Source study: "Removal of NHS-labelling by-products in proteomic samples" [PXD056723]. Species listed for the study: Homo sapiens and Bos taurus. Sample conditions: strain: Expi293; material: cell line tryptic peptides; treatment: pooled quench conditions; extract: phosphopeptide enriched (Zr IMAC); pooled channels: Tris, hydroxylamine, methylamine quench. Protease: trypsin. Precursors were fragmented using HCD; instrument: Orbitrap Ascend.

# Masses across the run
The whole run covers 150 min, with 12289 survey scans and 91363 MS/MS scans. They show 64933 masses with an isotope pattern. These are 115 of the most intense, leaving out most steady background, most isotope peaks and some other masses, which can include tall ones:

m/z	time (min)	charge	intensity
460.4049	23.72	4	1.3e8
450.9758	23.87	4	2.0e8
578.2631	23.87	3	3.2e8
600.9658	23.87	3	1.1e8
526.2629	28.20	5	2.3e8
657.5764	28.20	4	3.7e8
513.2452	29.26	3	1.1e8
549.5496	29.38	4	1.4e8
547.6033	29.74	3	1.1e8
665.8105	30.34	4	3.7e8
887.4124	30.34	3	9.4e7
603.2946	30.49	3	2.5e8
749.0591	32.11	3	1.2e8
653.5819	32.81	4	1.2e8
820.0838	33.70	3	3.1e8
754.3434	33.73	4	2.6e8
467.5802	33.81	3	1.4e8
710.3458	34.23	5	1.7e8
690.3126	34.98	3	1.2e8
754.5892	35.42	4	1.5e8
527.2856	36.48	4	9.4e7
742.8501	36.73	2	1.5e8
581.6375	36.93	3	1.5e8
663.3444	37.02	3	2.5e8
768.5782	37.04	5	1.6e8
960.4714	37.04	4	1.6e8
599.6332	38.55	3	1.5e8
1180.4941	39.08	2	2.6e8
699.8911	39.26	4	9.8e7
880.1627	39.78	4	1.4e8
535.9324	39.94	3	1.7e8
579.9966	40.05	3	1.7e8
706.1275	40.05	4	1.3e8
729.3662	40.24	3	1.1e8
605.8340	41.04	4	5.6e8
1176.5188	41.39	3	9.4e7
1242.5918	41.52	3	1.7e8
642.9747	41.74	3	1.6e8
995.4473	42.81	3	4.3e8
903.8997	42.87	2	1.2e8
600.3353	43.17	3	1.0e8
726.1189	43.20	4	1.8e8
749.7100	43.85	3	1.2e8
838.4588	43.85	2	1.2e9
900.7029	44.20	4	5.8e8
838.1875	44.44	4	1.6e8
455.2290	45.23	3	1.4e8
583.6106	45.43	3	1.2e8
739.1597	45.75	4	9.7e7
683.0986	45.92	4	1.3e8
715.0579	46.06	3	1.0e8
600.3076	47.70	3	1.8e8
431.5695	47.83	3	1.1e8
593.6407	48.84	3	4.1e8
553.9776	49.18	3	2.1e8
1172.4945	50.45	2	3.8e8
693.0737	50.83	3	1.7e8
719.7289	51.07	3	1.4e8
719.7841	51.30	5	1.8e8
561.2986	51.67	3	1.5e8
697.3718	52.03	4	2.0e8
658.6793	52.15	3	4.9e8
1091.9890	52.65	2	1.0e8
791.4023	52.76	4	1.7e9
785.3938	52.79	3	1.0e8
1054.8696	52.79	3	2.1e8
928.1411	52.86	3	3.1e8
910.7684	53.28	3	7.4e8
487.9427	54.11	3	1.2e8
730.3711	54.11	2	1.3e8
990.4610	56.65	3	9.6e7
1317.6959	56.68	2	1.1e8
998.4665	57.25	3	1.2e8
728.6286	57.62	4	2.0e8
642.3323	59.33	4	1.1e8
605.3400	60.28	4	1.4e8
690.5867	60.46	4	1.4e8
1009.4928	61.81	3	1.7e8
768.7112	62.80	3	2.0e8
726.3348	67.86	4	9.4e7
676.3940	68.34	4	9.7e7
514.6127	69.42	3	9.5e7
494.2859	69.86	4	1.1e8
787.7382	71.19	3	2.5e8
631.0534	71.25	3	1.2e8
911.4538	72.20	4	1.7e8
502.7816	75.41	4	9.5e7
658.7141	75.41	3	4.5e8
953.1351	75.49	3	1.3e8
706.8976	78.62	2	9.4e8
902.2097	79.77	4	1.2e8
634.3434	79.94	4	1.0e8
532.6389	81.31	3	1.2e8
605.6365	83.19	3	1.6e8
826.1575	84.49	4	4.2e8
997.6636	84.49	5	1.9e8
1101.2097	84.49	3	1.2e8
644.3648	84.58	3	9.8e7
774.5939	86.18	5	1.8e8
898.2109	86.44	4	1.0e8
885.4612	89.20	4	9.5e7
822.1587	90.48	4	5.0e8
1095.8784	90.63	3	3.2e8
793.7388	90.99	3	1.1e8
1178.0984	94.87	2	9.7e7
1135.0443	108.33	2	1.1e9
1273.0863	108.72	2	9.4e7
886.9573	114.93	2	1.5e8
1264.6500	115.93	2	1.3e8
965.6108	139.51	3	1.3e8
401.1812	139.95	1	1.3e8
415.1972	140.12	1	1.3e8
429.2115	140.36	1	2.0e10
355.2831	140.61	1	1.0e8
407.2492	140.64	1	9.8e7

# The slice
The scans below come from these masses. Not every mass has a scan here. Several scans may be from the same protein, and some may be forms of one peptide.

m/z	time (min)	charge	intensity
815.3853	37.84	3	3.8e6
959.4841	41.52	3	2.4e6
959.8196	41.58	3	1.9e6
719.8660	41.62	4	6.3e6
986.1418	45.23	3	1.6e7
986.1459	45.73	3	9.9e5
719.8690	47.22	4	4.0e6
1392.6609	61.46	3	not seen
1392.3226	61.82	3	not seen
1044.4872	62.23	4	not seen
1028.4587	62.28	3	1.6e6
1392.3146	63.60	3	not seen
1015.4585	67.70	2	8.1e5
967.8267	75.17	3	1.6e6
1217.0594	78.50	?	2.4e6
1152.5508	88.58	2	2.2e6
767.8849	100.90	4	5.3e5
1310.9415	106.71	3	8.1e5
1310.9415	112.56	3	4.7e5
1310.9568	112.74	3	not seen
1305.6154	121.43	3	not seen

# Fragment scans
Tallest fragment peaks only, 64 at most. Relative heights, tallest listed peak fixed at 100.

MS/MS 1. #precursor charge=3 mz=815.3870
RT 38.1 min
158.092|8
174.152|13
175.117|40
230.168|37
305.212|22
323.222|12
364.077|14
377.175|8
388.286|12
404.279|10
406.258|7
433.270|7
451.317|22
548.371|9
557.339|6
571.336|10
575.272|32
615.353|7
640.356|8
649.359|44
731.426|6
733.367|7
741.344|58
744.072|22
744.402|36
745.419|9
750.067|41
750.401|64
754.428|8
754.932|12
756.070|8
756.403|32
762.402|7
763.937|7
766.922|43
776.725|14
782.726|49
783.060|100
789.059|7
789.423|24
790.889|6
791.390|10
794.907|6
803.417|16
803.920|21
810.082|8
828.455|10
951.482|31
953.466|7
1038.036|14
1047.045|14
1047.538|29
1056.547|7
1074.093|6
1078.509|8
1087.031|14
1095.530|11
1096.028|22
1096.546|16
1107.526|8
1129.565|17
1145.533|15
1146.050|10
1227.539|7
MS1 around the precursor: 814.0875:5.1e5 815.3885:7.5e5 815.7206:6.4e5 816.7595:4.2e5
Likeliest peptide: (+304.21)-TSSK(+304.21)ESS(+79.97)PIPS(+79.97)PTSDR, 70%; alternatively (+304.21)-TSSK(+304.21)ES(+79.97)SPIPS(+79.97)PTSDR, 15%
The site of the modification is ambiguous.
Source protein: Spectrin beta chain, non-erythrocytic 1 (SPTBN1, Q01082)
Fragment assignments for the leading candidate: y1-NH3 at 158.09, y1 at 175.12, cleaved tag at 305.21, y3 at 377.18, b1 at 406.26, b5++ at 571.34, y5 at 575.27, b7-H3PO4++ at 649.36, y7-H3PO4 at 741.34, b9-H3PO4++ at 754.43, b9-H3PO4++ M+1 at 754.93, prec-H3PO4+++ at 782.73, prec-H3PO4+++ M+1 at 783.06, b9-NH3++ at 794.91, b9++ at 803.42, b9++ M+1 at 803.92, y9-H3PO4 at 951.48

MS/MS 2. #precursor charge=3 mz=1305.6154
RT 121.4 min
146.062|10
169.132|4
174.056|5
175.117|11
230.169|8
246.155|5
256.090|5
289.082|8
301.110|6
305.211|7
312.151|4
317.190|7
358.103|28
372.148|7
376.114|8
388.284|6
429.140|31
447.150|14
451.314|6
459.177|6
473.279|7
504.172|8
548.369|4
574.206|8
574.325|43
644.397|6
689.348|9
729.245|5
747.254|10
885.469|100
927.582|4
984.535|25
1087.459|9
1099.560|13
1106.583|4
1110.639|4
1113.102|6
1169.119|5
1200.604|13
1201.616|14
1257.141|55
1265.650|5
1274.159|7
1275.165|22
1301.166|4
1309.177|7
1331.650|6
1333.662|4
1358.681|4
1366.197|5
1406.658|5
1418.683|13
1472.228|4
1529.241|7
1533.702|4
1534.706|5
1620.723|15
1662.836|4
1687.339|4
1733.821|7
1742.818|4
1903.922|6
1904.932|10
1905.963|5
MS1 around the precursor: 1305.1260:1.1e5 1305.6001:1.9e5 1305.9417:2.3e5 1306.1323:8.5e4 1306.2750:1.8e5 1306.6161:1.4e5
Likeliest peptide: (+42.01)-MDSAGQDINLNS(+79.97)PNK(+304.21)GLLSDSMTDVPVDTGVAAR, 99%
Source protein: Tumor protein D54 (TPD52L2, O43399)
Fragment assignments: a1 at 146.06, b1 at 174.06, y1 at 175.12, y2 at 246.16, b2 at 289.08, GQD internal at 301.11, cleaved tag at 305.21, DVP internal at 312.15, y3 at 317.19, b3-H2O at 358.10, AGQD internal at 372.15, b3 at 376.11, b4-H2O at 429.14, b4 at 447.15, y5 at 473.28, b5 at 504.17, y6 at 574.33, PNK(+304.21) internal at 644.40, y7 at 689.35, b7-H2O at 729.25, b7 at 747.25, y9 at 885.47, PNK(+304.21)GLL internal at 927.58, y10 at 984.54, b10 at 1087.46, y11 at 1099.56, y12 at 1200.60, y12 M+1 at 1201.62, y22-NH3++ at 1265.65, y22++ at 1274.16, y13 at 1331.65, y14 at 1418.68, y15 at 1533.70, y15 M+1 at 1534.71, y16 at 1620.72, y17 at 1733.82, y19 at 1903.92, y19 M+1 at 1904.93

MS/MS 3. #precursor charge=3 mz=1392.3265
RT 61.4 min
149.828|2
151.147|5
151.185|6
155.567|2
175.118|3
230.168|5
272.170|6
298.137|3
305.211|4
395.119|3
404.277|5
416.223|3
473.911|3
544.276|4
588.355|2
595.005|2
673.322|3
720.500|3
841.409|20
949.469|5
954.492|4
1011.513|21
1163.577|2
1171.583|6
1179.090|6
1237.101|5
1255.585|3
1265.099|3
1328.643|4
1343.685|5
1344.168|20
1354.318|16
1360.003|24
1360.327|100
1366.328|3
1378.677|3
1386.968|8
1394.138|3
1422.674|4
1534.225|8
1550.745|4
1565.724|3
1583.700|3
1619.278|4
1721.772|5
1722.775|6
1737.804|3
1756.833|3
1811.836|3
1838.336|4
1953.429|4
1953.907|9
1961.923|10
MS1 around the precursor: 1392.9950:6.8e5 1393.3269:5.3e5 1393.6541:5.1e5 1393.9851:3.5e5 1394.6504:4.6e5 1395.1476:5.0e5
Likeliest peptide: (+304.21)-VSEEAESQQQWDTSK(+304.21)GEQVS(+79.97)QNGLPAEQGSPR, 80%; alternatively (+304.21)-VSEEAESQQQWDTS(+79.97)K(+304.21)GEQVSQNGLPAEQGSPR, 5%
The site of the modification is ambiguous.
Source protein: Spectrin beta chain, non-erythrocytic 1 (SPTBN1, Q01082)
Fragment assignments for the leading candidate: y1 at 175.12, y2 at 272.17, PAE internal at 298.14, cleaved tag at 305.21, b1 at 404.28, y4 at 416.22, y5 at 544.28, y6 at 673.32, y8 at 841.41, b6 at 949.47, y9 at 954.49, y10 at 1011.51, b15++ at 1171.58, b18++ at 1328.64, b12 at 1721.77, b12 M+1 at 1722.78

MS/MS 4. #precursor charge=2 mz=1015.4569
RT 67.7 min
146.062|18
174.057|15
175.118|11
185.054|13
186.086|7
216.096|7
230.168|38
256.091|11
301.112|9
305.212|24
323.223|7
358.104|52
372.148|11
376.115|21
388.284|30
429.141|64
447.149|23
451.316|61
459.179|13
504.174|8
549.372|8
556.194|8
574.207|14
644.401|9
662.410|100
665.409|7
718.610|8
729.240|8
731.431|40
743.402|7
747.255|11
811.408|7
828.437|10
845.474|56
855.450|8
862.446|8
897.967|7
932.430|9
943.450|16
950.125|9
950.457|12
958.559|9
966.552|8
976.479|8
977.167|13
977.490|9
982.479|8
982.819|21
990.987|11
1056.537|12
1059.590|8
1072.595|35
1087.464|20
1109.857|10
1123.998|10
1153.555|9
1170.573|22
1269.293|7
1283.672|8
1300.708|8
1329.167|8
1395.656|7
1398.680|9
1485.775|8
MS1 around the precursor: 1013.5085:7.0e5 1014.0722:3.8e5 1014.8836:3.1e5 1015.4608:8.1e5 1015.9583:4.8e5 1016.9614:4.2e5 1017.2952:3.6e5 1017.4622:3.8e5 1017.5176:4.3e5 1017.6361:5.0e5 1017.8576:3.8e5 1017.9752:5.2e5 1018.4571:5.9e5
Compared with scan 2, the neutral mass is about 1884.93 Da lighter. Shared peaks include scan 2's b1, b3, b4, b5, b7 and b10.
Likeliest peptide: (+42.01)-MDSAGQDINLNS(+79.97)PNK(+304.21), 99%
Source protein: Tumor protein D54 (TPD52L2, O43399)
Fragment assignments: a1 at 146.06, b1 at 174.06, GQ internal at 186.09, SAG internal at 216.10, GQD internal at 301.11, cleaved tag at 305.21, b3-H2O at 358.10, AGQD internal at 372.15, b3 at 376.12, b4-H2O at 429.14, b4 at 447.15, y1 at 451.32, b5 at 504.17, y3-H2O at 644.40, y3 at 662.41, b7-H2O at 729.24, y4-H3PO4 at 731.43, y11-H3PO4++ at 743.40, b7 at 747.26, y5-H3PO4 at 845.47, y5 at 943.45, y6-H3PO4 at 958.56, y6 at 1056.54, y7-H3PO4 at 1072.60, b10 at 1087.46, y7-NH3 at 1153.56, y7 at 1170.57, y9-H3PO4 at 1300.71, y9 at 1398.68, y11-H3PO4 at 1485.78

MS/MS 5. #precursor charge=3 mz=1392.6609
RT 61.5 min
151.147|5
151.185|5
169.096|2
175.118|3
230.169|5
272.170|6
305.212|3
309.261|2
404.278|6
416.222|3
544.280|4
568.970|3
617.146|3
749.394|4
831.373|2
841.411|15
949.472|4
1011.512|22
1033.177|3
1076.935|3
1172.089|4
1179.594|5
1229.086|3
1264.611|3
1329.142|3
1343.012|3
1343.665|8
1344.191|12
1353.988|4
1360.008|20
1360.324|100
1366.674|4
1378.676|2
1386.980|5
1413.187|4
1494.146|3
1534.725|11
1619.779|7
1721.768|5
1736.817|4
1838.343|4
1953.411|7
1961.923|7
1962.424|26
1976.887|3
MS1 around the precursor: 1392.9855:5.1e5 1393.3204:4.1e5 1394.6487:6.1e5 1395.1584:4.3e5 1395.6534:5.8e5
Likeliest peptide: (+304.21)-VSEEAESQQQWDTSK(+304.21)GEQVS(+79.97)QN(+0.98)GLPAEQGSPR, 55%; alternatively (+304.21)-VSEEAESQQQWDTSK(+304.21)GEQVS(+79.97)QNGLPAEQGSPR isolated at M+1, 15%; alternatively (+304.21)-VSEEAESQQQWDTSK(+304.21)GEQ(+0.98)VS(+79.97)QNGLPAEQGSPR, 15%
Deamidation and a 13C precursor both add about 1 Da.
Source protein: Spectrin beta chain, non-erythrocytic 1 (SPTBN1, Q01082)
Fragment assignments for the leading candidate: y1 at 175.12, y2 at 272.17, cleaved tag at 305.21, b1 at 404.28, y4 at 416.22, y5 at 544.28, b4 at 749.39, y8 at 841.41, b6 at 949.47, y10 at 1011.51, b17++ at 1264.61, prec-NH3+++ at 1386.98, b12 at 1721.77, y17-H3PO4 at 1736.82

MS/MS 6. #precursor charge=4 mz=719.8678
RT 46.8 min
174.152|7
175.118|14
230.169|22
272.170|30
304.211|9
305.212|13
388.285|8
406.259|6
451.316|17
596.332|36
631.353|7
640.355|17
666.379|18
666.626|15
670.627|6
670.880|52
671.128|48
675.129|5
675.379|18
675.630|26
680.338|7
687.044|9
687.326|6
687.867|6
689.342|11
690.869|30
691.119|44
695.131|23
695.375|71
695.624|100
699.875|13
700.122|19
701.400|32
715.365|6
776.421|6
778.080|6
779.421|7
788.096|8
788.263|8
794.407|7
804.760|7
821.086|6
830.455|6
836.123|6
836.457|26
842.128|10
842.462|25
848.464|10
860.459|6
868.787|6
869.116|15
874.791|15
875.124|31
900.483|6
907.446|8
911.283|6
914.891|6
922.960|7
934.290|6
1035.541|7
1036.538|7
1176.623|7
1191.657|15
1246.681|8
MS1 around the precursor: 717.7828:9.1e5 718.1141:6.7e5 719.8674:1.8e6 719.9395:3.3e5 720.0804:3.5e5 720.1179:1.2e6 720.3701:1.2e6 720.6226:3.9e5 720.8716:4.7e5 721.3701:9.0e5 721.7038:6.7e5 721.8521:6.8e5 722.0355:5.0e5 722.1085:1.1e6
Likeliest peptide: (+304.21)-TS(+79.97)SK(+304.21)ESS(+79.97)PIPSPTSDRK(+304.21), 40%; alternatively (+304.21)-TSS(+79.97)K(+304.21)ESS(+79.97)PIPSPTSDRK(+304.21), 30%; alternatively (+304.21)-TS(+79.97)SK(+304.21)ES(+79.97)SPIPSPTSDRK(+304.21), 5%; alternatively (+304.21)-TSS(+79.97)K(+304.21)ES(+79.97)SPIPSPTSDRK(+304.21), 5%
The site of the modification is ambiguous.
Source protein: Spectrin beta chain, non-erythrocytic 1 (SPTBN1, Q01082), if the peptide is right
Fragment assignments for the leading candidate: y2++ at 304.21, cleaved tag at 305.21, b1 at 406.26, y1 at 451.32, y8++ at 596.33, b7-H3PO4++ at 689.34, prec-H3PO4++++ at 695.38, prec-H3PO4++++ M+1 at 695.62, y10++ at 701.40, prec-H2O++++ at 715.37, y12-H3PO4++ at 779.42, b9-H3PO4++ at 794.41, y8 at 1191.66

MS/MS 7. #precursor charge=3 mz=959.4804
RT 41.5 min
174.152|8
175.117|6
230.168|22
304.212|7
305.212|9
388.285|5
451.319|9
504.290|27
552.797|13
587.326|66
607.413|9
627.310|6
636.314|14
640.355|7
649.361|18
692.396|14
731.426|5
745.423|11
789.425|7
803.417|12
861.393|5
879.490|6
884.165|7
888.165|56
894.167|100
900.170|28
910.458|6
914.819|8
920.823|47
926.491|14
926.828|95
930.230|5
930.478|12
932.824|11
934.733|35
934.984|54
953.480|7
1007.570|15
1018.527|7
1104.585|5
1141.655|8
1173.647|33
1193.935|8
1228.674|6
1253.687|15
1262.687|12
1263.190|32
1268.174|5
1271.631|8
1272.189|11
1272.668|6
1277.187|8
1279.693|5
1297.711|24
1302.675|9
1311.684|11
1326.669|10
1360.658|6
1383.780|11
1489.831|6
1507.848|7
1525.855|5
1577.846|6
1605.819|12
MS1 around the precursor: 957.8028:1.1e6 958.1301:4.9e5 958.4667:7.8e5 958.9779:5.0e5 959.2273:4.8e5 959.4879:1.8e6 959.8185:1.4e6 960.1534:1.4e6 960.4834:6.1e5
Likeliest peptide: (+304.21)-TSSK(+304.21)ESS(+79.97)PIPS(+79.97)PTSDRK(+304.21), 85%
Source protein: Spectrin beta chain, non-erythrocytic 1 (SPTBN1, Q01082)
Fragment assignments: y2++ at 304.21, cleaved tag at 305.21, y1 at 451.32, y6++ at 504.29, y8-H3PO4++ at 587.33, y2 at 607.41, y8-H2O++ at 627.31, y8++ at 636.31, b7-H3PO4++ at 649.36, y10-H3PO4++ at 692.40, b9++ at 803.42, prec-H3PO4+++ at 926.83, b12-H3PO4++ at 934.98, prec-H2O+++ at 953.48, y6 at 1007.57, b5 at 1141.66, y8-H3PO4 at 1173.65, b6 at 1228.67, y8 at 1271.63, b7-H3PO4 at 1297.71, y10-H3PO4 at 1383.78, b9-H3PO4 at 1507.85, b9 at 1605.82

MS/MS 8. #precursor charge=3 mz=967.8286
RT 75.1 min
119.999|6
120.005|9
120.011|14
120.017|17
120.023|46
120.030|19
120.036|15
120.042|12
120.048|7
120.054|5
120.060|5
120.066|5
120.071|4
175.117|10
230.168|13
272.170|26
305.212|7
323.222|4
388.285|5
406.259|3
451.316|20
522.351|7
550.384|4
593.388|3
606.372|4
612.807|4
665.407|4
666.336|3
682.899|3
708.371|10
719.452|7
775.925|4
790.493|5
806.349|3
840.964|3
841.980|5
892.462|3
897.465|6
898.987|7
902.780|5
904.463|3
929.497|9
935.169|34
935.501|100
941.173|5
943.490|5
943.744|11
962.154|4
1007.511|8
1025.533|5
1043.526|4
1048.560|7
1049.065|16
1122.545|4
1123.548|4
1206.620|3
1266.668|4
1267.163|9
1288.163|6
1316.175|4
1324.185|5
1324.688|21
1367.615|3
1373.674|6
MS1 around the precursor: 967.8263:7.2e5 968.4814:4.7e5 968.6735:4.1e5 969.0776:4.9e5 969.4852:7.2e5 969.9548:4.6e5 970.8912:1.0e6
Likeliest peptide: (+304.21)-TSLIAASGK(+304.21)EDDLGEPQAAS(+79.97)PR, 90%
Source protein: G protein-regulated inducer of neurite outgrowth 3 (GPRIN3, Q6ZVF9)
Fragment assignments: y1 at 175.12, y2 at 272.17, cleaved tag at 305.21, b1 at 406.26, b3 at 606.37, y7-H3PO4 at 708.37, b4 at 719.45, b5 at 790.49, y7 at 806.35, b12++ at 898.99, prec-H3PO4+++ at 935.17, prec-H3PO4+++ M+1 at 935.50, prec-NH3+++ at 962.15, y10-H3PO4 at 1007.51, b15++ at 1048.56, b15++ M+1 at 1049.07, y11-H3PO4 at 1122.55, y11-H3PO4 M+1 at 1123.55, b20-H3PO4++ at 1266.67, b20-H3PO4++ M+1 at 1267.16

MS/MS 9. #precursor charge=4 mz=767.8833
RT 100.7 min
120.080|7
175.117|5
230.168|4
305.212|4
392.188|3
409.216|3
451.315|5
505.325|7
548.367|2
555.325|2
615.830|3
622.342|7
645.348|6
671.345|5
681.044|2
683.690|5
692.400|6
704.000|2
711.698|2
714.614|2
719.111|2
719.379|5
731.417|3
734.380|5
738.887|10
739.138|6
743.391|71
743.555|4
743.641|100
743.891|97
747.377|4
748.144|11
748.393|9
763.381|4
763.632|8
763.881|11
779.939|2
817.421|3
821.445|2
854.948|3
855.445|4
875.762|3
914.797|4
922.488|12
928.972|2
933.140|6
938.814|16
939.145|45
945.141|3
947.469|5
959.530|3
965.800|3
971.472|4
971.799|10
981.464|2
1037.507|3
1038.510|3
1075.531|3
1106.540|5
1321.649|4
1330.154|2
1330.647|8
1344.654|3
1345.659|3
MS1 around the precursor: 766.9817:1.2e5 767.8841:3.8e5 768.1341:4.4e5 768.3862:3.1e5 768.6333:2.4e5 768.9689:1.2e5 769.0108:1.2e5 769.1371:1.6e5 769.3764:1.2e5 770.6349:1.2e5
Likeliest peptide: (+304.21)-SLPELDRDK(+304.21)SDS(+79.97)DTEGLLFSR, 80%; alternatively (+304.21)-SLPELDRDK(+304.21)S(+79.97)DSDTEGLLFSR, 15%
The site of the modification is ambiguous.
Source protein: Band 4.1-like protein 1 (EPB41L1, Q9H4G0)
Fragment assignments for the leading candidate: Imm-F at 120.08, y1 at 175.12, cleaved tag at 305.21, y3-NH3 at 392.19, y3 at 409.22, b2 at 505.33, b8++ at 615.83, b11+++ at 622.34, y6 at 692.40, y15+++ at 704.00, b4 at 731.42, prec-H3PO4++++ at 743.39, prec-H3PO4++++ M+1 at 743.64, prec-H3PO4++++ M+2 at 743.89, prec-H2O++++ at 763.38, prec-NH3++++ at 763.63, prec-NH3++++ M+1 at 763.88, y7 at 821.45, y8 at 922.49, b6 at 959.53, y9 at 1037.51, y9 M+1 at 1038.51, y10-H3PO4 at 1106.54, b18-H2O++ at 1321.65, y20-H2O++ at 1330.15, b18++ at 1330.65

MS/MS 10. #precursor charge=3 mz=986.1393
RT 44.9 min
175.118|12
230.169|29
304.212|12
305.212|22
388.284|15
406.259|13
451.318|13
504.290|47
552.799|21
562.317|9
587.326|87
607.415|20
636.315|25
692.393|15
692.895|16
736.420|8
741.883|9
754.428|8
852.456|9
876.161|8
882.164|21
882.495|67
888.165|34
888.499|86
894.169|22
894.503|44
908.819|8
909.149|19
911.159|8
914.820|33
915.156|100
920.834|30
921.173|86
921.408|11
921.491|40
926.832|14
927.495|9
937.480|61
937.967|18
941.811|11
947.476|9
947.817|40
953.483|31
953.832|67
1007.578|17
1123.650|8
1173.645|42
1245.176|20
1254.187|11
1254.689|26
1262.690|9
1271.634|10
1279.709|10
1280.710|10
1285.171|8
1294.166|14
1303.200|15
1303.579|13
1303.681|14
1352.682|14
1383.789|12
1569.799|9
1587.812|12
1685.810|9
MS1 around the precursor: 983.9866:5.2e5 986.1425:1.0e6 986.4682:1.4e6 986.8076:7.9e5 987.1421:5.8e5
Likeliest peptide: (+304.21)-TSS(+79.97)K(+304.21)ESS(+79.97)PIPS(+79.97)PTSDRK(+304.21), 45%; alternatively (+304.21)-TS(+79.97)SK(+304.21)ESS(+79.97)PIPS(+79.97)PTSDRK(+304.21), 30%; alternatively (+304.21)-TSSK(+304.21)ES(+79.97)S(+79.97)PIPS(+79.97)PTSDRK(+304.21), 10%; alternatively (+304.21)-TSS(+79.97)K(+304.21)ES(+79.97)SPIPS(+79.97)PTSDRK(+304.21), 5%
The site of the modification is ambiguous.
Source protein: Spectrin beta chain, non-erythrocytic 1 (SPTBN1, Q01082)
Fragment assignments for the leading candidate: y2++ at 304.21, cleaved tag at 305.21, b1 at 406.26, y1 at 451.32, y6++ at 504.29, b3-H3PO4 at 562.32, y8-H3PO4++ at 587.33, y2 at 607.42, y8++ at 636.32, y10-H3PO4++ at 692.39, y10-H3PO4++ M+1 at 692.90, prec-H3PO4+++ at 953.48, y6 at 1007.58, b5-H3PO4 at 1123.65, y8-H3PO4 at 1173.65, y8 at 1271.63, y10-H3PO4 at 1383.79, b9-H3PO4 at 1587.81, b9 at 1685.81

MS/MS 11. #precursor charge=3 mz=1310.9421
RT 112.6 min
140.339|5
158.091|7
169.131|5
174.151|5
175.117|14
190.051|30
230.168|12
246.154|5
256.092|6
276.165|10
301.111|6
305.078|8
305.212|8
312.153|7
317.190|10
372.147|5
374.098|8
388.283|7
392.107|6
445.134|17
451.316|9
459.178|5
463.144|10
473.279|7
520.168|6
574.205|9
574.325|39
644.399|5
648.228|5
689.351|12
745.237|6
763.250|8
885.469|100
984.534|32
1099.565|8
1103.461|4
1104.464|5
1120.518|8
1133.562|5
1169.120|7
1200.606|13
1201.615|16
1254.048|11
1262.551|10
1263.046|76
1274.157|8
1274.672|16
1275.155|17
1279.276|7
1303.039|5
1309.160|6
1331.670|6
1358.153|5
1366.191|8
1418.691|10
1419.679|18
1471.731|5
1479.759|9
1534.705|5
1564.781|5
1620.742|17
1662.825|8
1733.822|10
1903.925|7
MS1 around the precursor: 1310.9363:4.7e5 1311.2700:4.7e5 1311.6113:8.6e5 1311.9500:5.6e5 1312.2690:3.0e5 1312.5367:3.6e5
Compared with scan 2, the neutral mass is about 15.98 Da heavier. Shared peaks include that scan's y10, y11, y12, y14, y16, y17, y19 and y22++. Shifted by that mass: that scan's b7 to 763.25, b10 to 1103.46.
Likeliest peptide: (+42.01)-M(+15.99)DSAGQDINLNS(+79.97)PNK(+304.21)GLLSDSMTDVPVDTGVAAR, 99%
Source protein: Tumor protein D54 (TPD52L2, O43399)
Fragment assignments: y1-NH3 at 158.09, y1 at 175.12, b1 at 190.05, y2 at 246.15, GQD internal at 301.11, b2 at 305.08, cleaved tag at 305.21, DVP internal at 312.15, y3 at 317.19, AGQD internal at 372.15, b3-H2O at 374.10, b3 at 392.11, b4-H2O at 445.13, b4 at 463.14, y5 at 473.28, b5 at 520.17, y6 at 574.33, PNK(+304.21) internal at 644.40, b6 at 648.23, y7 at 689.35, b7-H2O at 745.24, b7 at 763.25, y9 at 885.47, y10 at 984.53, y11 at 1099.57, b10 at 1103.46, b10 M+1 at 1104.46, y12 at 1200.61, y12 M+1 at 1201.62, y22++ at 1274.16, y14 at 1418.69, y16 at 1620.74, y17 at 1733.82, y19 at 1903.93

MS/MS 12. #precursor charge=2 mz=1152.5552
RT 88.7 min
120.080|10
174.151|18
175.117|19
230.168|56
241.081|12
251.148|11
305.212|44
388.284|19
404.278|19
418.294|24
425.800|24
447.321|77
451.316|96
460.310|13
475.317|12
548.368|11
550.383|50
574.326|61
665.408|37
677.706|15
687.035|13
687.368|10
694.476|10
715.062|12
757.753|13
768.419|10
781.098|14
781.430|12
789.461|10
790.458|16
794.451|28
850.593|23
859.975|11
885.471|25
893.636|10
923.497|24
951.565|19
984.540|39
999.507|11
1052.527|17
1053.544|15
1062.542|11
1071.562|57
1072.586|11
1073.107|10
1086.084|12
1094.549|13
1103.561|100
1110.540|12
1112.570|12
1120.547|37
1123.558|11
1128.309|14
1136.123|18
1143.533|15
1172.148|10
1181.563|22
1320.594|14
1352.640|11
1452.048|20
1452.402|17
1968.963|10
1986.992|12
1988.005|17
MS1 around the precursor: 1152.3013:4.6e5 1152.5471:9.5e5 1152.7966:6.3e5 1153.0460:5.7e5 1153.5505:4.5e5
Compared with scan 11, this peptide measures about 1626.71 Da lighter. The peaks in common include scan 11's y1, y6, y9 and y10.
Likeliest peptide: (+304.21)-GLLSDS(+79.97)M(+15.99)TDVPVDTGVAAR, 75%; alternatively (+304.21)-GLLSDSM(+15.99)T(+79.97)DVPVDTGVAAR, 5%; alternatively (+304.21)-GLLS(+79.97)DSM(+15.99)TDVPVDTGVAAR, 5%
The site of the modification is ambiguous.
Source protein: Tumor protein D54 (TPD52L2, O43399)
Fragment assignments for the leading candidate: y1 at 175.12, cleaved tag at 305.21, a2 at 447.32, b2 at 475.32, y6 at 574.33, b5 at 790.46, y9 at 885.47, y10 at 984.54, prec-H3PO4++ at 1103.56, prec-CH4SO++ at 1120.55

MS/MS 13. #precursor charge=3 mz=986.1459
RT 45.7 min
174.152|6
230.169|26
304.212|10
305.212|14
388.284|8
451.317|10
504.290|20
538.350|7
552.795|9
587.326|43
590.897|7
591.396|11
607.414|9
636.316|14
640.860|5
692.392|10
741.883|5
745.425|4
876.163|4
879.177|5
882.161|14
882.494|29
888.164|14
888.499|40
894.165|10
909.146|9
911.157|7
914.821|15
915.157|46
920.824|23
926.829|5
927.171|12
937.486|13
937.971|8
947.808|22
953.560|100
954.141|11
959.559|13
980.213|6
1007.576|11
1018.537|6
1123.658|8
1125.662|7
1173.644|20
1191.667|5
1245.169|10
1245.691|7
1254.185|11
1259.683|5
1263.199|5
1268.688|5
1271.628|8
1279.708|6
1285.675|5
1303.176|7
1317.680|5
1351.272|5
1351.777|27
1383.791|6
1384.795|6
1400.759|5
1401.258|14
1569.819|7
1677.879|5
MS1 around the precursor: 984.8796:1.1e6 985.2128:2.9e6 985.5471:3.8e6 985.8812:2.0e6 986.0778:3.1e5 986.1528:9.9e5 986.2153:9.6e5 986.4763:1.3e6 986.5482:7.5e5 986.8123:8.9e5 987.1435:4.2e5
Likeliest peptide: (+304.21)-TS(+79.97)SK(+304.21)ESS(+79.97)PIPS(+79.97)PTSDRK(+304.21), 25%; alternatively (+304.21)-TSS(+79.97)K(+304.21)ESS(+79.97)PIPS(+79.97)PTSDRK(+304.21), 20%; alternatively (+304.21)-T(+79.97)SSK(+304.21)ESS(+79.97)PIPS(+79.97)PTSDRK(+304.21), 10%; alternatively (+304.21)-TSSK(+304.21)ES(+79.97)S(+79.97)PIPS(+79.97)PTSDRK(+304.21), 10%
The site of the modification is ambiguous.
Source protein: Spectrin beta chain, non-erythrocytic 1 (SPTBN1, Q01082), if the peptide is right
Fragment assignments for the leading candidate: y2++ at 304.21, cleaved tag at 305.21, y1 at 451.32, y6++ at 504.29, y8-H3PO4++ at 587.33, y2 at 607.41, y8++ at 636.32, y10-H3PO4++ at 692.39, y6 at 1007.58, b5-H3PO4 at 1123.66, y8-H3PO4 at 1173.64, y8 at 1271.63, y10-H3PO4 at 1383.79, y10-H3PO4 M+1 at 1384.80

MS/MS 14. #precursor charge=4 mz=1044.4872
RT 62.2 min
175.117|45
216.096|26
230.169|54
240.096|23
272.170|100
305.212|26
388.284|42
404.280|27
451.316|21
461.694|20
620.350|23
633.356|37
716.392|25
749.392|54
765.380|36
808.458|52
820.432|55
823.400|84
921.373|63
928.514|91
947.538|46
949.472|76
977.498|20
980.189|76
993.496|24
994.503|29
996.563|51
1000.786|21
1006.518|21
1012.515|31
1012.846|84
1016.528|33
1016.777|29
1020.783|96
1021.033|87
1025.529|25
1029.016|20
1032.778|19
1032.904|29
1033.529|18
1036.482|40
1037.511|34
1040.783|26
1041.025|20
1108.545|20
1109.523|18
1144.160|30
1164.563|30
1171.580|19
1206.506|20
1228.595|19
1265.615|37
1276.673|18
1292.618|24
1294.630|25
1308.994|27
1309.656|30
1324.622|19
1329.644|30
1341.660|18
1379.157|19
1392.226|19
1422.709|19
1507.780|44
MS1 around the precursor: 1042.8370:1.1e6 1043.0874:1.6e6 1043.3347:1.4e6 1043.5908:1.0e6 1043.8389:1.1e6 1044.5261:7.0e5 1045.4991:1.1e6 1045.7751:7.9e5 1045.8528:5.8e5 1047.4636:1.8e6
Likeliest peptide: (+304.21)-VSEEAESQQQWDTSK(+304.21)GEQVSQNGLPAEQGS(+79.97)PR, 90%
Source protein: Spectrin beta chain, non-erythrocytic 1 (SPTBN1, Q01082)
Fragment assignments: y1 at 175.12, y2 at 272.17, cleaved tag at 305.21, b1 at 404.28, b3 at 620.35, b4 at 749.39, b5 at 820.43, y8-H3PO4 at 823.40, y8 at 921.37, b6 at 949.47, y10-H3PO4 at 993.50, y10-H3PO4 M+1 at 994.50, b8 at 1164.56, b15++ at 1171.58, b9 at 1292.62

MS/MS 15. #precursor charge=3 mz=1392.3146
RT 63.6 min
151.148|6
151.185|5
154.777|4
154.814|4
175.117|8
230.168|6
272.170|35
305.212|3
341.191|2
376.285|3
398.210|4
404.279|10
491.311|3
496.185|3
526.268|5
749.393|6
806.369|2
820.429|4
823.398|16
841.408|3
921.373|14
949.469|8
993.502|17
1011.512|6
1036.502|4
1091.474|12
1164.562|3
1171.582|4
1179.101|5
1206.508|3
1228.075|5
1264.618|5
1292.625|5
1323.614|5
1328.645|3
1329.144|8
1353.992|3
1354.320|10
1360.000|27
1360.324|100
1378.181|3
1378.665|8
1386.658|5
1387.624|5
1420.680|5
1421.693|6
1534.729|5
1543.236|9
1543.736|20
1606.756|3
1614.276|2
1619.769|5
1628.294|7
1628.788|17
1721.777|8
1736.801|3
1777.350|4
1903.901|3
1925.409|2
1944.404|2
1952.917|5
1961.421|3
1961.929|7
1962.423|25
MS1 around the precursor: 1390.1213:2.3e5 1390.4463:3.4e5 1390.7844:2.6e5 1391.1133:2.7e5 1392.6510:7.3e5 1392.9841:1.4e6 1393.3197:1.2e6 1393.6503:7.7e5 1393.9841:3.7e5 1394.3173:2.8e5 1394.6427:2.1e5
Same neutral mass as scan 14, at another charge. Recurring here: that scan's b5, b6, b8, b9, b15++, y1, y2 and y8.
Likeliest peptide: (+304.21)-VSEEAESQQQWDTSK(+304.21)GEQVSQNGLPAEQGS(+79.97)PR, 99%
Source protein: Spectrin beta chain, non-erythrocytic 1 (SPTBN1, Q01082)
Fragment assignments: y1 at 175.12, y2 at 272.17, cleaved tag at 305.21, y3-H3PO4 at 341.19, a1 at 376.29, y4-H3PO4 at 398.21, b1 at 404.28, b2 at 491.31, y4 at 496.19, y5-H3PO4 at 526.27, b4 at 749.39, b5 at 820.43, y8-H3PO4 at 823.40, y8 at 921.37, b6 at 949.47, y10-H3PO4 at 993.50, b7 at 1036.50, y10 at 1091.47, b8 at 1164.56, b15++ at 1171.58, b17++ at 1264.62, b9 at 1292.63, b18++ at 1328.65, y22-H3PO4++ at 1329.14, b19++ at 1378.18, prec-NH3+++ at 1386.66, b10 at 1420.68, b20++ at 1421.69, b11 at 1606.76, b12 at 1721.78

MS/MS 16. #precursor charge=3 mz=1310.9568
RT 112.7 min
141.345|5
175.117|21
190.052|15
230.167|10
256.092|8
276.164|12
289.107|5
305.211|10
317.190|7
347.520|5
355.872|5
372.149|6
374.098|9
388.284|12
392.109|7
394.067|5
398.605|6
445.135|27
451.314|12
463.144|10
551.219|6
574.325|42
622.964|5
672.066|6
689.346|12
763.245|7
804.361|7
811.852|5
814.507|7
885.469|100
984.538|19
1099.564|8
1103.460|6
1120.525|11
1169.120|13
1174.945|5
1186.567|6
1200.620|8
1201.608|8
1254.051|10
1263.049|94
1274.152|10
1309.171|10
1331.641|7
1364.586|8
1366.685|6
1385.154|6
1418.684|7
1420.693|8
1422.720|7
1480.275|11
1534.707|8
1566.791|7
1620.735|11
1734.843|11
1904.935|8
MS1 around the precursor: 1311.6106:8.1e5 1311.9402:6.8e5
The same precursor as scan 11 and at about the same time. Recurring here: that scan's y7, y9, y10, y11, y12, y14, y16 and y22++.
Likeliest peptide: (+42.01)-M(+15.99)DSAGQDINLNS(+79.97)PNK(+304.21)GLLSDSMTDVPVDTGVAAR, 90%
Source protein: Tumor protein D54 (TPD52L2, O43399)
Fragment assignments: y1 at 175.12, b1 at 190.05, cleaved tag at 305.21, y3 at 317.19, AGQD internal at 372.15, b3-H2O at 374.10, b3 at 392.11, b4-H2O at 445.14, b4 at 463.14, y6 at 574.33, y7 at 689.35, b7 at 763.25, PNK(+304.21)GL internal at 814.51, y9 at 885.47, y10 at 984.54, y11 at 1099.56, b10 at 1103.46, y12 at 1200.62, y22++ at 1274.15, y13 at 1331.64, y14 at 1418.68, y16 at 1620.74, y30++ at 1734.84

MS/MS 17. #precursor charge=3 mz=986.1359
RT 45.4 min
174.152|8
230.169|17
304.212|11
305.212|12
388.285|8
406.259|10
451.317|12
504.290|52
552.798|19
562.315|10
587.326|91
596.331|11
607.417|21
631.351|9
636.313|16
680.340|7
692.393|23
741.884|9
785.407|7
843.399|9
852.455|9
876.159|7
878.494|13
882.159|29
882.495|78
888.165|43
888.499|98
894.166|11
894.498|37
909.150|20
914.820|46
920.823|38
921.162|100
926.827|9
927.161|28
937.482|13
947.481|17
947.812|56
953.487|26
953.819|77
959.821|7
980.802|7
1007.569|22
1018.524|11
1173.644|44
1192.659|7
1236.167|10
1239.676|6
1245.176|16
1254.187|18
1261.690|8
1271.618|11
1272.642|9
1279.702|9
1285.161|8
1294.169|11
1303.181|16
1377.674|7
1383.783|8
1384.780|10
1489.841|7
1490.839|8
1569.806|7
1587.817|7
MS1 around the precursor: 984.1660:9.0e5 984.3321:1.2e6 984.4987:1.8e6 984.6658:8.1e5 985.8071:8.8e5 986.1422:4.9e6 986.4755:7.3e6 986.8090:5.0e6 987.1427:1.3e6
Likeliest peptide: (+304.21)-TSS(+79.97)K(+304.21)ESS(+79.97)PIPS(+79.97)PTSDRK(+304.21), 35%; alternatively (+304.21)-TS(+79.97)SK(+304.21)ESS(+79.97)PIPS(+79.97)PTSDRK(+304.21), 30%; alternatively (+304.21)-TSSK(+304.21)ES(+79.97)S(+79.97)PIPS(+79.97)PTSDRK(+304.21), 10%; alternatively (+304.21)-TSS(+79.97)K(+304.21)ES(+79.97)SPIPS(+79.97)PTSDRK(+304.21), 5%
The site of the modification is ambiguous.
Source protein: Spectrin beta chain, non-erythrocytic 1 (SPTBN1, Q01082), if the peptide is right
Fragment assignments for the leading candidate: y2++ at 304.21, cleaved tag at 305.21, b1 at 406.26, y1 at 451.32, y6++ at 504.29, b3-H3PO4 at 562.32, y8-H3PO4++ at 587.33, y2 at 607.42, y8++ at 636.31, y10-H3PO4++ at 692.39, b9++ at 843.40, prec-H3PO4+++ at 953.49, prec-H3PO4+++ M+1 at 953.82, y6 at 1007.57, y8-H3PO4 at 1173.64, y8 at 1271.62, b7-H3PO4 at 1377.67, y10-H3PO4 at 1383.78, y10-H3PO4 M+1 at 1384.78, b9-H3PO4 at 1587.82

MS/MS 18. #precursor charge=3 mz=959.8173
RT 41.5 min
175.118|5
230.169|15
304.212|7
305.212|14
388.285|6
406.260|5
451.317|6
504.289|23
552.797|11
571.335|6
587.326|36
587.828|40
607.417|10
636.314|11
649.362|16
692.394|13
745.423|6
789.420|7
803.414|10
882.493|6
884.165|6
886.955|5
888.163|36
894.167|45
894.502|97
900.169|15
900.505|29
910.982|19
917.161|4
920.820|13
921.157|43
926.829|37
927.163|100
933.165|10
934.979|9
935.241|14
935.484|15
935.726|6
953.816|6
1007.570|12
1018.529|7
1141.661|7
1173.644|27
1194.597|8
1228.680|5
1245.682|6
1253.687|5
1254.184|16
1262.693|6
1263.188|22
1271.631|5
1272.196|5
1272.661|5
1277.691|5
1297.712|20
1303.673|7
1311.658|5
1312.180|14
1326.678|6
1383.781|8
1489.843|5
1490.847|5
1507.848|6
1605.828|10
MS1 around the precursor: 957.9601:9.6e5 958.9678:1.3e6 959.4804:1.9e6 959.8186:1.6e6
Likeliest peptide: (+304.21)-TSSK(+304.21)ESS(+79.97)PIPS(+79.97)PTSDRK(+304.21) isolated at M+1, 95%
Source protein: Spectrin beta chain, non-erythrocytic 1 (SPTBN1, Q01082)
Fragment assignments: y2++ at 304.21, cleaved tag at 305.21, b1 at 406.26, y1 at 451.32, y6++ at 504.29, b5++ at 571.34, y8-H3PO4++ at 587.33, y8-H3PO4++ M+1 at 587.83, y2 at 607.42, y8++ at 636.31, b7-H3PO4++ at 649.36, y10-H3PO4++ at 692.39, b9++ at 803.41, prec-H3PO4+++ at 926.83, prec-H3PO4+++ M+1 at 927.16, b12-H3PO4++ at 934.98, b12-H3PO4++ M+1 at 935.48, prec-NH3+++ at 953.82, y6 at 1007.57, b5 at 1141.66, y8-H3PO4 at 1173.64, y8 at 1271.63, b7-H3PO4 at 1297.71, y10-H3PO4 at 1383.78, b9-H3PO4 at 1507.85, b9 at 1605.83

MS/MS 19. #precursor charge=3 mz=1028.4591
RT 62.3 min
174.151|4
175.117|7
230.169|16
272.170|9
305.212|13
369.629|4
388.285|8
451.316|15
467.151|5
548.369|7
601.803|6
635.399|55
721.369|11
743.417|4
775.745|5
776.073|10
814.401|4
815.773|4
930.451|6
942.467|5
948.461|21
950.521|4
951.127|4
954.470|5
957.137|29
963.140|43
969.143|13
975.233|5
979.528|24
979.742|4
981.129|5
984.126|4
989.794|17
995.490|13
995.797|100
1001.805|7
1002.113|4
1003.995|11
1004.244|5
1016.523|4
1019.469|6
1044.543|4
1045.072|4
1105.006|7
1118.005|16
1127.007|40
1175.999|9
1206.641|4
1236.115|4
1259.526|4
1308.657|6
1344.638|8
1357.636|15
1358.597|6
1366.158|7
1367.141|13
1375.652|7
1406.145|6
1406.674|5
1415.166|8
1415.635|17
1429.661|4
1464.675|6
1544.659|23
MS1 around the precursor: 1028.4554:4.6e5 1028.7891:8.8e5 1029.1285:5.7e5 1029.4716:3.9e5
Likeliest peptide: (+42.01)-MEEK(+304.21)DYSEADGLS(+79.97)ERTT(+79.97)PSK(+304.21), 70%; alternatively (+42.01)-MEEK(+304.21)DYSEADGLS(+79.97)ERT(+79.97)TPSK(+304.21), 15%; alternatively (+42.01)-MEEK(+304.21)DYSEADGLSERT(+79.97)T(+79.97)PSK(+304.21), 5%
The site of the modification is ambiguous.
Source protein: Band 4.1-like protein 1 (EPB41L1, Q9H4G0)
Fragment assignments for the leading candidate: cleaved tag at 305.21, y1 at 451.32, GLS(+79.97)E internal at 467.15, y7++ at 601.80, y3 at 635.40, y10-H3PO4++ at 721.37, y12-H3PO4++ at 814.40, prec-H3PO4+++ at 995.80, b17-H3PO4++ at 1176.00, b8 at 1358.60, y19-H3PO4++ at 1406.67, y9-H2O at 1464.68, b10 at 1544.66

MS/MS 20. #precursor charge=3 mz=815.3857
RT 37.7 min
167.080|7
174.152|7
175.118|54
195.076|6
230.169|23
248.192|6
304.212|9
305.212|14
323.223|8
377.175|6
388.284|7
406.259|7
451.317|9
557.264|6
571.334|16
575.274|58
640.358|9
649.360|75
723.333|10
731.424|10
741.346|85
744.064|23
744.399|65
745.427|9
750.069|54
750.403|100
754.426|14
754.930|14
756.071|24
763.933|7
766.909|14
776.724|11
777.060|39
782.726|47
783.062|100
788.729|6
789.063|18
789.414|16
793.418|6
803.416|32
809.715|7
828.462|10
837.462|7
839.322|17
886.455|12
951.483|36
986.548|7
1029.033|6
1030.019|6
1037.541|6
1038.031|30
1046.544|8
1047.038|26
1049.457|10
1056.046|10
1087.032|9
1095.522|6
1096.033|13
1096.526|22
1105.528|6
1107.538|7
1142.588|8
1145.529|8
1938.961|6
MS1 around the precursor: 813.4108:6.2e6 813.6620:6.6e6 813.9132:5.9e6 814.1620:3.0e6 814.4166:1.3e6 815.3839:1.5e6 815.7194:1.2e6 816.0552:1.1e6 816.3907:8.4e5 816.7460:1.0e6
Likeliest peptide: (+304.21)-TSSK(+304.21)ESS(+79.97)PIPS(+79.97)PTSDR, 85%; alternatively (+304.21)-TSSK(+304.21)ES(+79.97)SPIPS(+79.97)PTSDR, 10%
The site of the modification is ambiguous.
Source protein: Spectrin beta chain, non-erythrocytic 1 (SPTBN1, Q01082)
Fragment assignments for the leading candidate: y1 at 175.12, cleaved tag at 305.21, y3 at 377.18, b1 at 406.26, y5-H2O at 557.26, b5++ at 571.33, y5 at 575.27, b7-H3PO4++ at 649.36, y7-H3PO4 at 741.35, b9-H3PO4++ at 754.43, b9-H3PO4++ M+1 at 754.93, prec-H3PO4+++ at 782.73, prec-H3PO4+++ M+1 at 783.06, b9++ at 803.42, prec-NH3+++ at 809.72, y7 at 839.32, b11-H3PO4++ at 886.46, y9-H3PO4 at 951.48, y9 at 1049.46

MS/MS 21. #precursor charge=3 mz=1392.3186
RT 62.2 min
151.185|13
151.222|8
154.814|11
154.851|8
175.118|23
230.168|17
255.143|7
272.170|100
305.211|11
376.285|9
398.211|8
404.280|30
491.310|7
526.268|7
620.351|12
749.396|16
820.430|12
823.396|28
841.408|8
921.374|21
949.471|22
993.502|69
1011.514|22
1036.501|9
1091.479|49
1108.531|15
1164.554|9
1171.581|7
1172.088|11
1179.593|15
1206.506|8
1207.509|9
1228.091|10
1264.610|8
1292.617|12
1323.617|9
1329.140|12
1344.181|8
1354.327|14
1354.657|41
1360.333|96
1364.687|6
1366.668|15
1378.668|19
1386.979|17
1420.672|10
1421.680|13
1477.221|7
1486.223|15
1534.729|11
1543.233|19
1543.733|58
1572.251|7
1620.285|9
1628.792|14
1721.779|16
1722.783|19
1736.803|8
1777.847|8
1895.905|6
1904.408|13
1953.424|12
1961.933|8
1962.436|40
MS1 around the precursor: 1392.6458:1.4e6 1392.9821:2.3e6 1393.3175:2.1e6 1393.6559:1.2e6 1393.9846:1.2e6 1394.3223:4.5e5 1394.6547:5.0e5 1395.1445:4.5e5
The same precursor as scan 15. Shared peaks include that scan's b12, b15++, b17++, b20++, y1, y2, y8 and y10.
Likeliest peptide: (+304.21)-VSEEAESQQQWDTSK(+304.21)GEQVSQNGLPAEQGS(+79.97)PR, 98%
Source protein: Spectrin beta chain, non-erythrocytic 1 (SPTBN1, Q01082)
Fragment assignments: y1 at 175.12, y2-NH3 at 255.14, y2 at 272.17, cleaved tag at 305.21, a1 at 376.29, y4-H3PO4 at 398.21, b1 at 404.28, b2 at 491.31, y5-H3PO4 at 526.27, b3 at 620.35, b4 at 749.40, b5 at 820.43, y8-H3PO4 at 823.40, y8 at 921.37, b6 at 949.47, y10-H3PO4 at 993.50, b7 at 1036.50, y10 at 1091.48, b8 at 1164.55, b15++ at 1171.58, b15++ M+1 at 1172.09, b17++ at 1264.61, b9 at 1292.62, b10 at 1420.67, b20++ at 1421.68, b12 at 1721.78, b12 M+1 at 1722.78

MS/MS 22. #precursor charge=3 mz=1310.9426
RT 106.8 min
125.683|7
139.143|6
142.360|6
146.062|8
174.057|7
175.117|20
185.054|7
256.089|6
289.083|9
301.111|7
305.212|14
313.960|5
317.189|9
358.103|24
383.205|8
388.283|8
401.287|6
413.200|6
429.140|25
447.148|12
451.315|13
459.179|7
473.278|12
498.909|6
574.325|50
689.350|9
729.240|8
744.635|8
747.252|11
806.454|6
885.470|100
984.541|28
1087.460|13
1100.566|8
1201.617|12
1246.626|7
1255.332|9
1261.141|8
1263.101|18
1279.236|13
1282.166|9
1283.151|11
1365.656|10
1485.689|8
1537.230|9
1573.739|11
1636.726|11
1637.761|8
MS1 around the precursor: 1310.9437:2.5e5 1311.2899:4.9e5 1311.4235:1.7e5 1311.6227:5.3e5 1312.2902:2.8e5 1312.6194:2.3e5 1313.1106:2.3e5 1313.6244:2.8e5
Same precursor as scan 11, but 6 min earlier. A modification may sit on another residue here, which would move the fragments between the two sites. Shared peaks include scan 11's y1, y3, y5, y6, y7, y9 and y10.
Likeliest peptide: (+42.01)-MDSAGQDINLNS(+79.97)PNK(+304.21)GLLSDSM(+15.99)TDVPVDTGVAAR, 90%
Source protein: Tumor protein D54 (TPD52L2, O43399)
Fragment assignments: a1 at 146.06, b1 at 174.06, y1 at 175.12, b2 at 289.08, GQD internal at 301.11, cleaved tag at 305.21, y3 at 317.19, b3-H2O at 358.10, TDVP internal at 413.20, b4-H2O at 429.14, b4 at 447.15, y5 at 473.28, y6 at 574.33, y7 at 689.35, b7-H2O at 729.24, b7 at 747.25, y9 at 885.47, y10 at 984.54, b10 at 1087.46, y22++ at 1282.17, y23++ at 1365.66, y16 at 1636.73

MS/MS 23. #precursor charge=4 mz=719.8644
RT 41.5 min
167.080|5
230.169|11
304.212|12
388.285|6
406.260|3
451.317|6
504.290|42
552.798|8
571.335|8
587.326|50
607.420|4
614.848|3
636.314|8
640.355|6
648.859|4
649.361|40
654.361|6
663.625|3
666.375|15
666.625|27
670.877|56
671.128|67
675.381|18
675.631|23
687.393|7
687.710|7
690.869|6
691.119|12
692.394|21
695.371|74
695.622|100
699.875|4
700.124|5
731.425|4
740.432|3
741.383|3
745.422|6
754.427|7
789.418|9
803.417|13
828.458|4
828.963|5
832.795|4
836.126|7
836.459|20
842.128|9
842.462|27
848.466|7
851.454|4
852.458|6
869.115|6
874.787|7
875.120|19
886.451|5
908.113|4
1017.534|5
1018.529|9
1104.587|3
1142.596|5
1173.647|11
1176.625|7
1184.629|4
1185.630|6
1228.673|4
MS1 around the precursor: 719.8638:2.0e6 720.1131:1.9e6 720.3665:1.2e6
Same neutral mass as scan 7, at another charge and at about the same time. Recurring here: scan 7's b9++, y1, y2, y2++, y6++ and y8++.
Likeliest peptide: (+304.21)-TSSK(+304.21)ESS(+79.97)PIPS(+79.97)PTSDRK(+304.21), 95%
Source protein: Spectrin beta chain, non-erythrocytic 1 (SPTBN1, Q01082)
Fragment assignments: y2++ at 304.21, b1 at 406.26, y1 at 451.32, y6++ at 504.29, b5++ at 571.34, y8-H3PO4++ at 587.33, y2 at 607.42, b6++ at 614.85, y8++ at 636.31, b7-H3PO4++ at 649.36, y10-H3PO4++ at 692.39, prec-H3PO4++++ at 695.37, prec-H3PO4++++ M+1 at 695.62, y10++ at 741.38, b9-H3PO4++ at 754.43, b9++ at 803.42, b11-H3PO4++ at 886.45, y8-H3PO4 at 1173.65

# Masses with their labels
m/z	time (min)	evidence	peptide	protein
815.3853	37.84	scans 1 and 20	(+304.21)-TSSK(+304.21)ESS(+79.97)PIPS(+79.97)PTSDR (site uncertain)	SPTBN1
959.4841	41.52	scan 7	(+304.21)-TSSK(+304.21)ESS(+79.97)PIPS(+79.97)PTSDRK(+304.21)	SPTBN1
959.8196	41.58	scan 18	(+304.21)-TSSK(+304.21)ESS(+79.97)PIPS(+79.97)PTSDRK(+304.21) isolated at M+1	SPTBN1
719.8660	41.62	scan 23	(+304.21)-TSSK(+304.21)ESS(+79.97)PIPS(+79.97)PTSDRK(+304.21)	SPTBN1
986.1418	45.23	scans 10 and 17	(+304.21)-TSS(+79.97)K(+304.21)ESS(+79.97)PIPS(+79.97)PTSDRK(+304.21) (site uncertain)	SPTBN1
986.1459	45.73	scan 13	(+304.21)-TS(+79.97)SK(+304.21)ESS(+79.97)PIPS(+79.97)PTSDRK(+304.21) (only a guess)	SPTBN1, if the peptide is right
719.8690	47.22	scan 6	(+304.21)-TS(+79.97)SK(+304.21)ESS(+79.97)PIPSPTSDRK(+304.21) (only a guess)	SPTBN1, if the peptide is right
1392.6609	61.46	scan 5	(+304.21)-VSEEAESQQQWDTSK(+304.21)GEQVS(+79.97)QN(+0.98)GLPAEQGSPR (uncertain)	SPTBN1
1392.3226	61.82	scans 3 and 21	(+304.21)-VSEEAESQQQWDTSK(+304.21)GEQVSQNGLPAEQGS(+79.97)PR	SPTBN1
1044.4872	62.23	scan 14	(+304.21)-VSEEAESQQQWDTSK(+304.21)GEQVSQNGLPAEQGS(+79.97)PR	SPTBN1
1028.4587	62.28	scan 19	(+42.01)-MEEK(+304.21)DYSEADGLS(+79.97)ERTT(+79.97)PSK(+304.21) (site uncertain)	EPB41L1
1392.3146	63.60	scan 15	(+304.21)-VSEEAESQQQWDTSK(+304.21)GEQVSQNGLPAEQGS(+79.97)PR	SPTBN1
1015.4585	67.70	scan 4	(+42.01)-MDSAGQDINLNS(+79.97)PNK(+304.21)	TPD52L2
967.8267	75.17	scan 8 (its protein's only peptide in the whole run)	(+304.21)-TSLIAASGK(+304.21)EDDLGEPQAAS(+79.97)PR	GPRIN3 (rests on one peptide)
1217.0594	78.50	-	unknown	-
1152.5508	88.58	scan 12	(+304.21)-GLLSDS(+79.97)M(+15.99)TDVPVDTGVAAR (site uncertain)	TPD52L2
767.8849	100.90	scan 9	(+304.21)-SLPELDRDK(+304.21)SDS(+79.97)DTEGLLFSR (site uncertain)	EPB41L1
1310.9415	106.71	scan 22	(+42.01)-MDSAGQDINLNS(+79.97)PNK(+304.21)GLLSDSM(+15.99)TDVPVDTGVAAR	TPD52L2
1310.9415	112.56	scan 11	(+42.01)-M(+15.99)DSAGQDINLNS(+79.97)PNK(+304.21)GLLSDSMTDVPVDTGVAAR	TPD52L2
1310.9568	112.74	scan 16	(+42.01)-M(+15.99)DSAGQDINLNS(+79.97)PNK(+304.21)GLLSDSMTDVPVDTGVAAR	TPD52L2
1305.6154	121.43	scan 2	(+42.01)-MDSAGQDINLNS(+79.97)PNK(+304.21)GLLSDSMTDVPVDTGVAAR	TPD52L2

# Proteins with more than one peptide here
- Scans 1, 3, 5, 7, 10, 14, 15, 18, 20, 21 and 23: 3 peptides of Spectrin beta chain, non-erythrocytic 1 (SPTBN1, Q01082). These scans cover residues 2109-2140 and 2159-2175 of its 2364 residues. Scans 6, 13 and 17 may belong here too.
- Scans 2, 4, 11, 12, 16 and 22: 3 peptides of Tumor protein D54 (TPD52L2, O43399). These scans cover residues 1-34 of its 206 residues.
- Scans 9 and 19: 2 peptides of Band 4.1-like protein 1 (EPB41L1, Q9H4G0). These scans cover residues 63-82 and 639-659 of its 881 residues.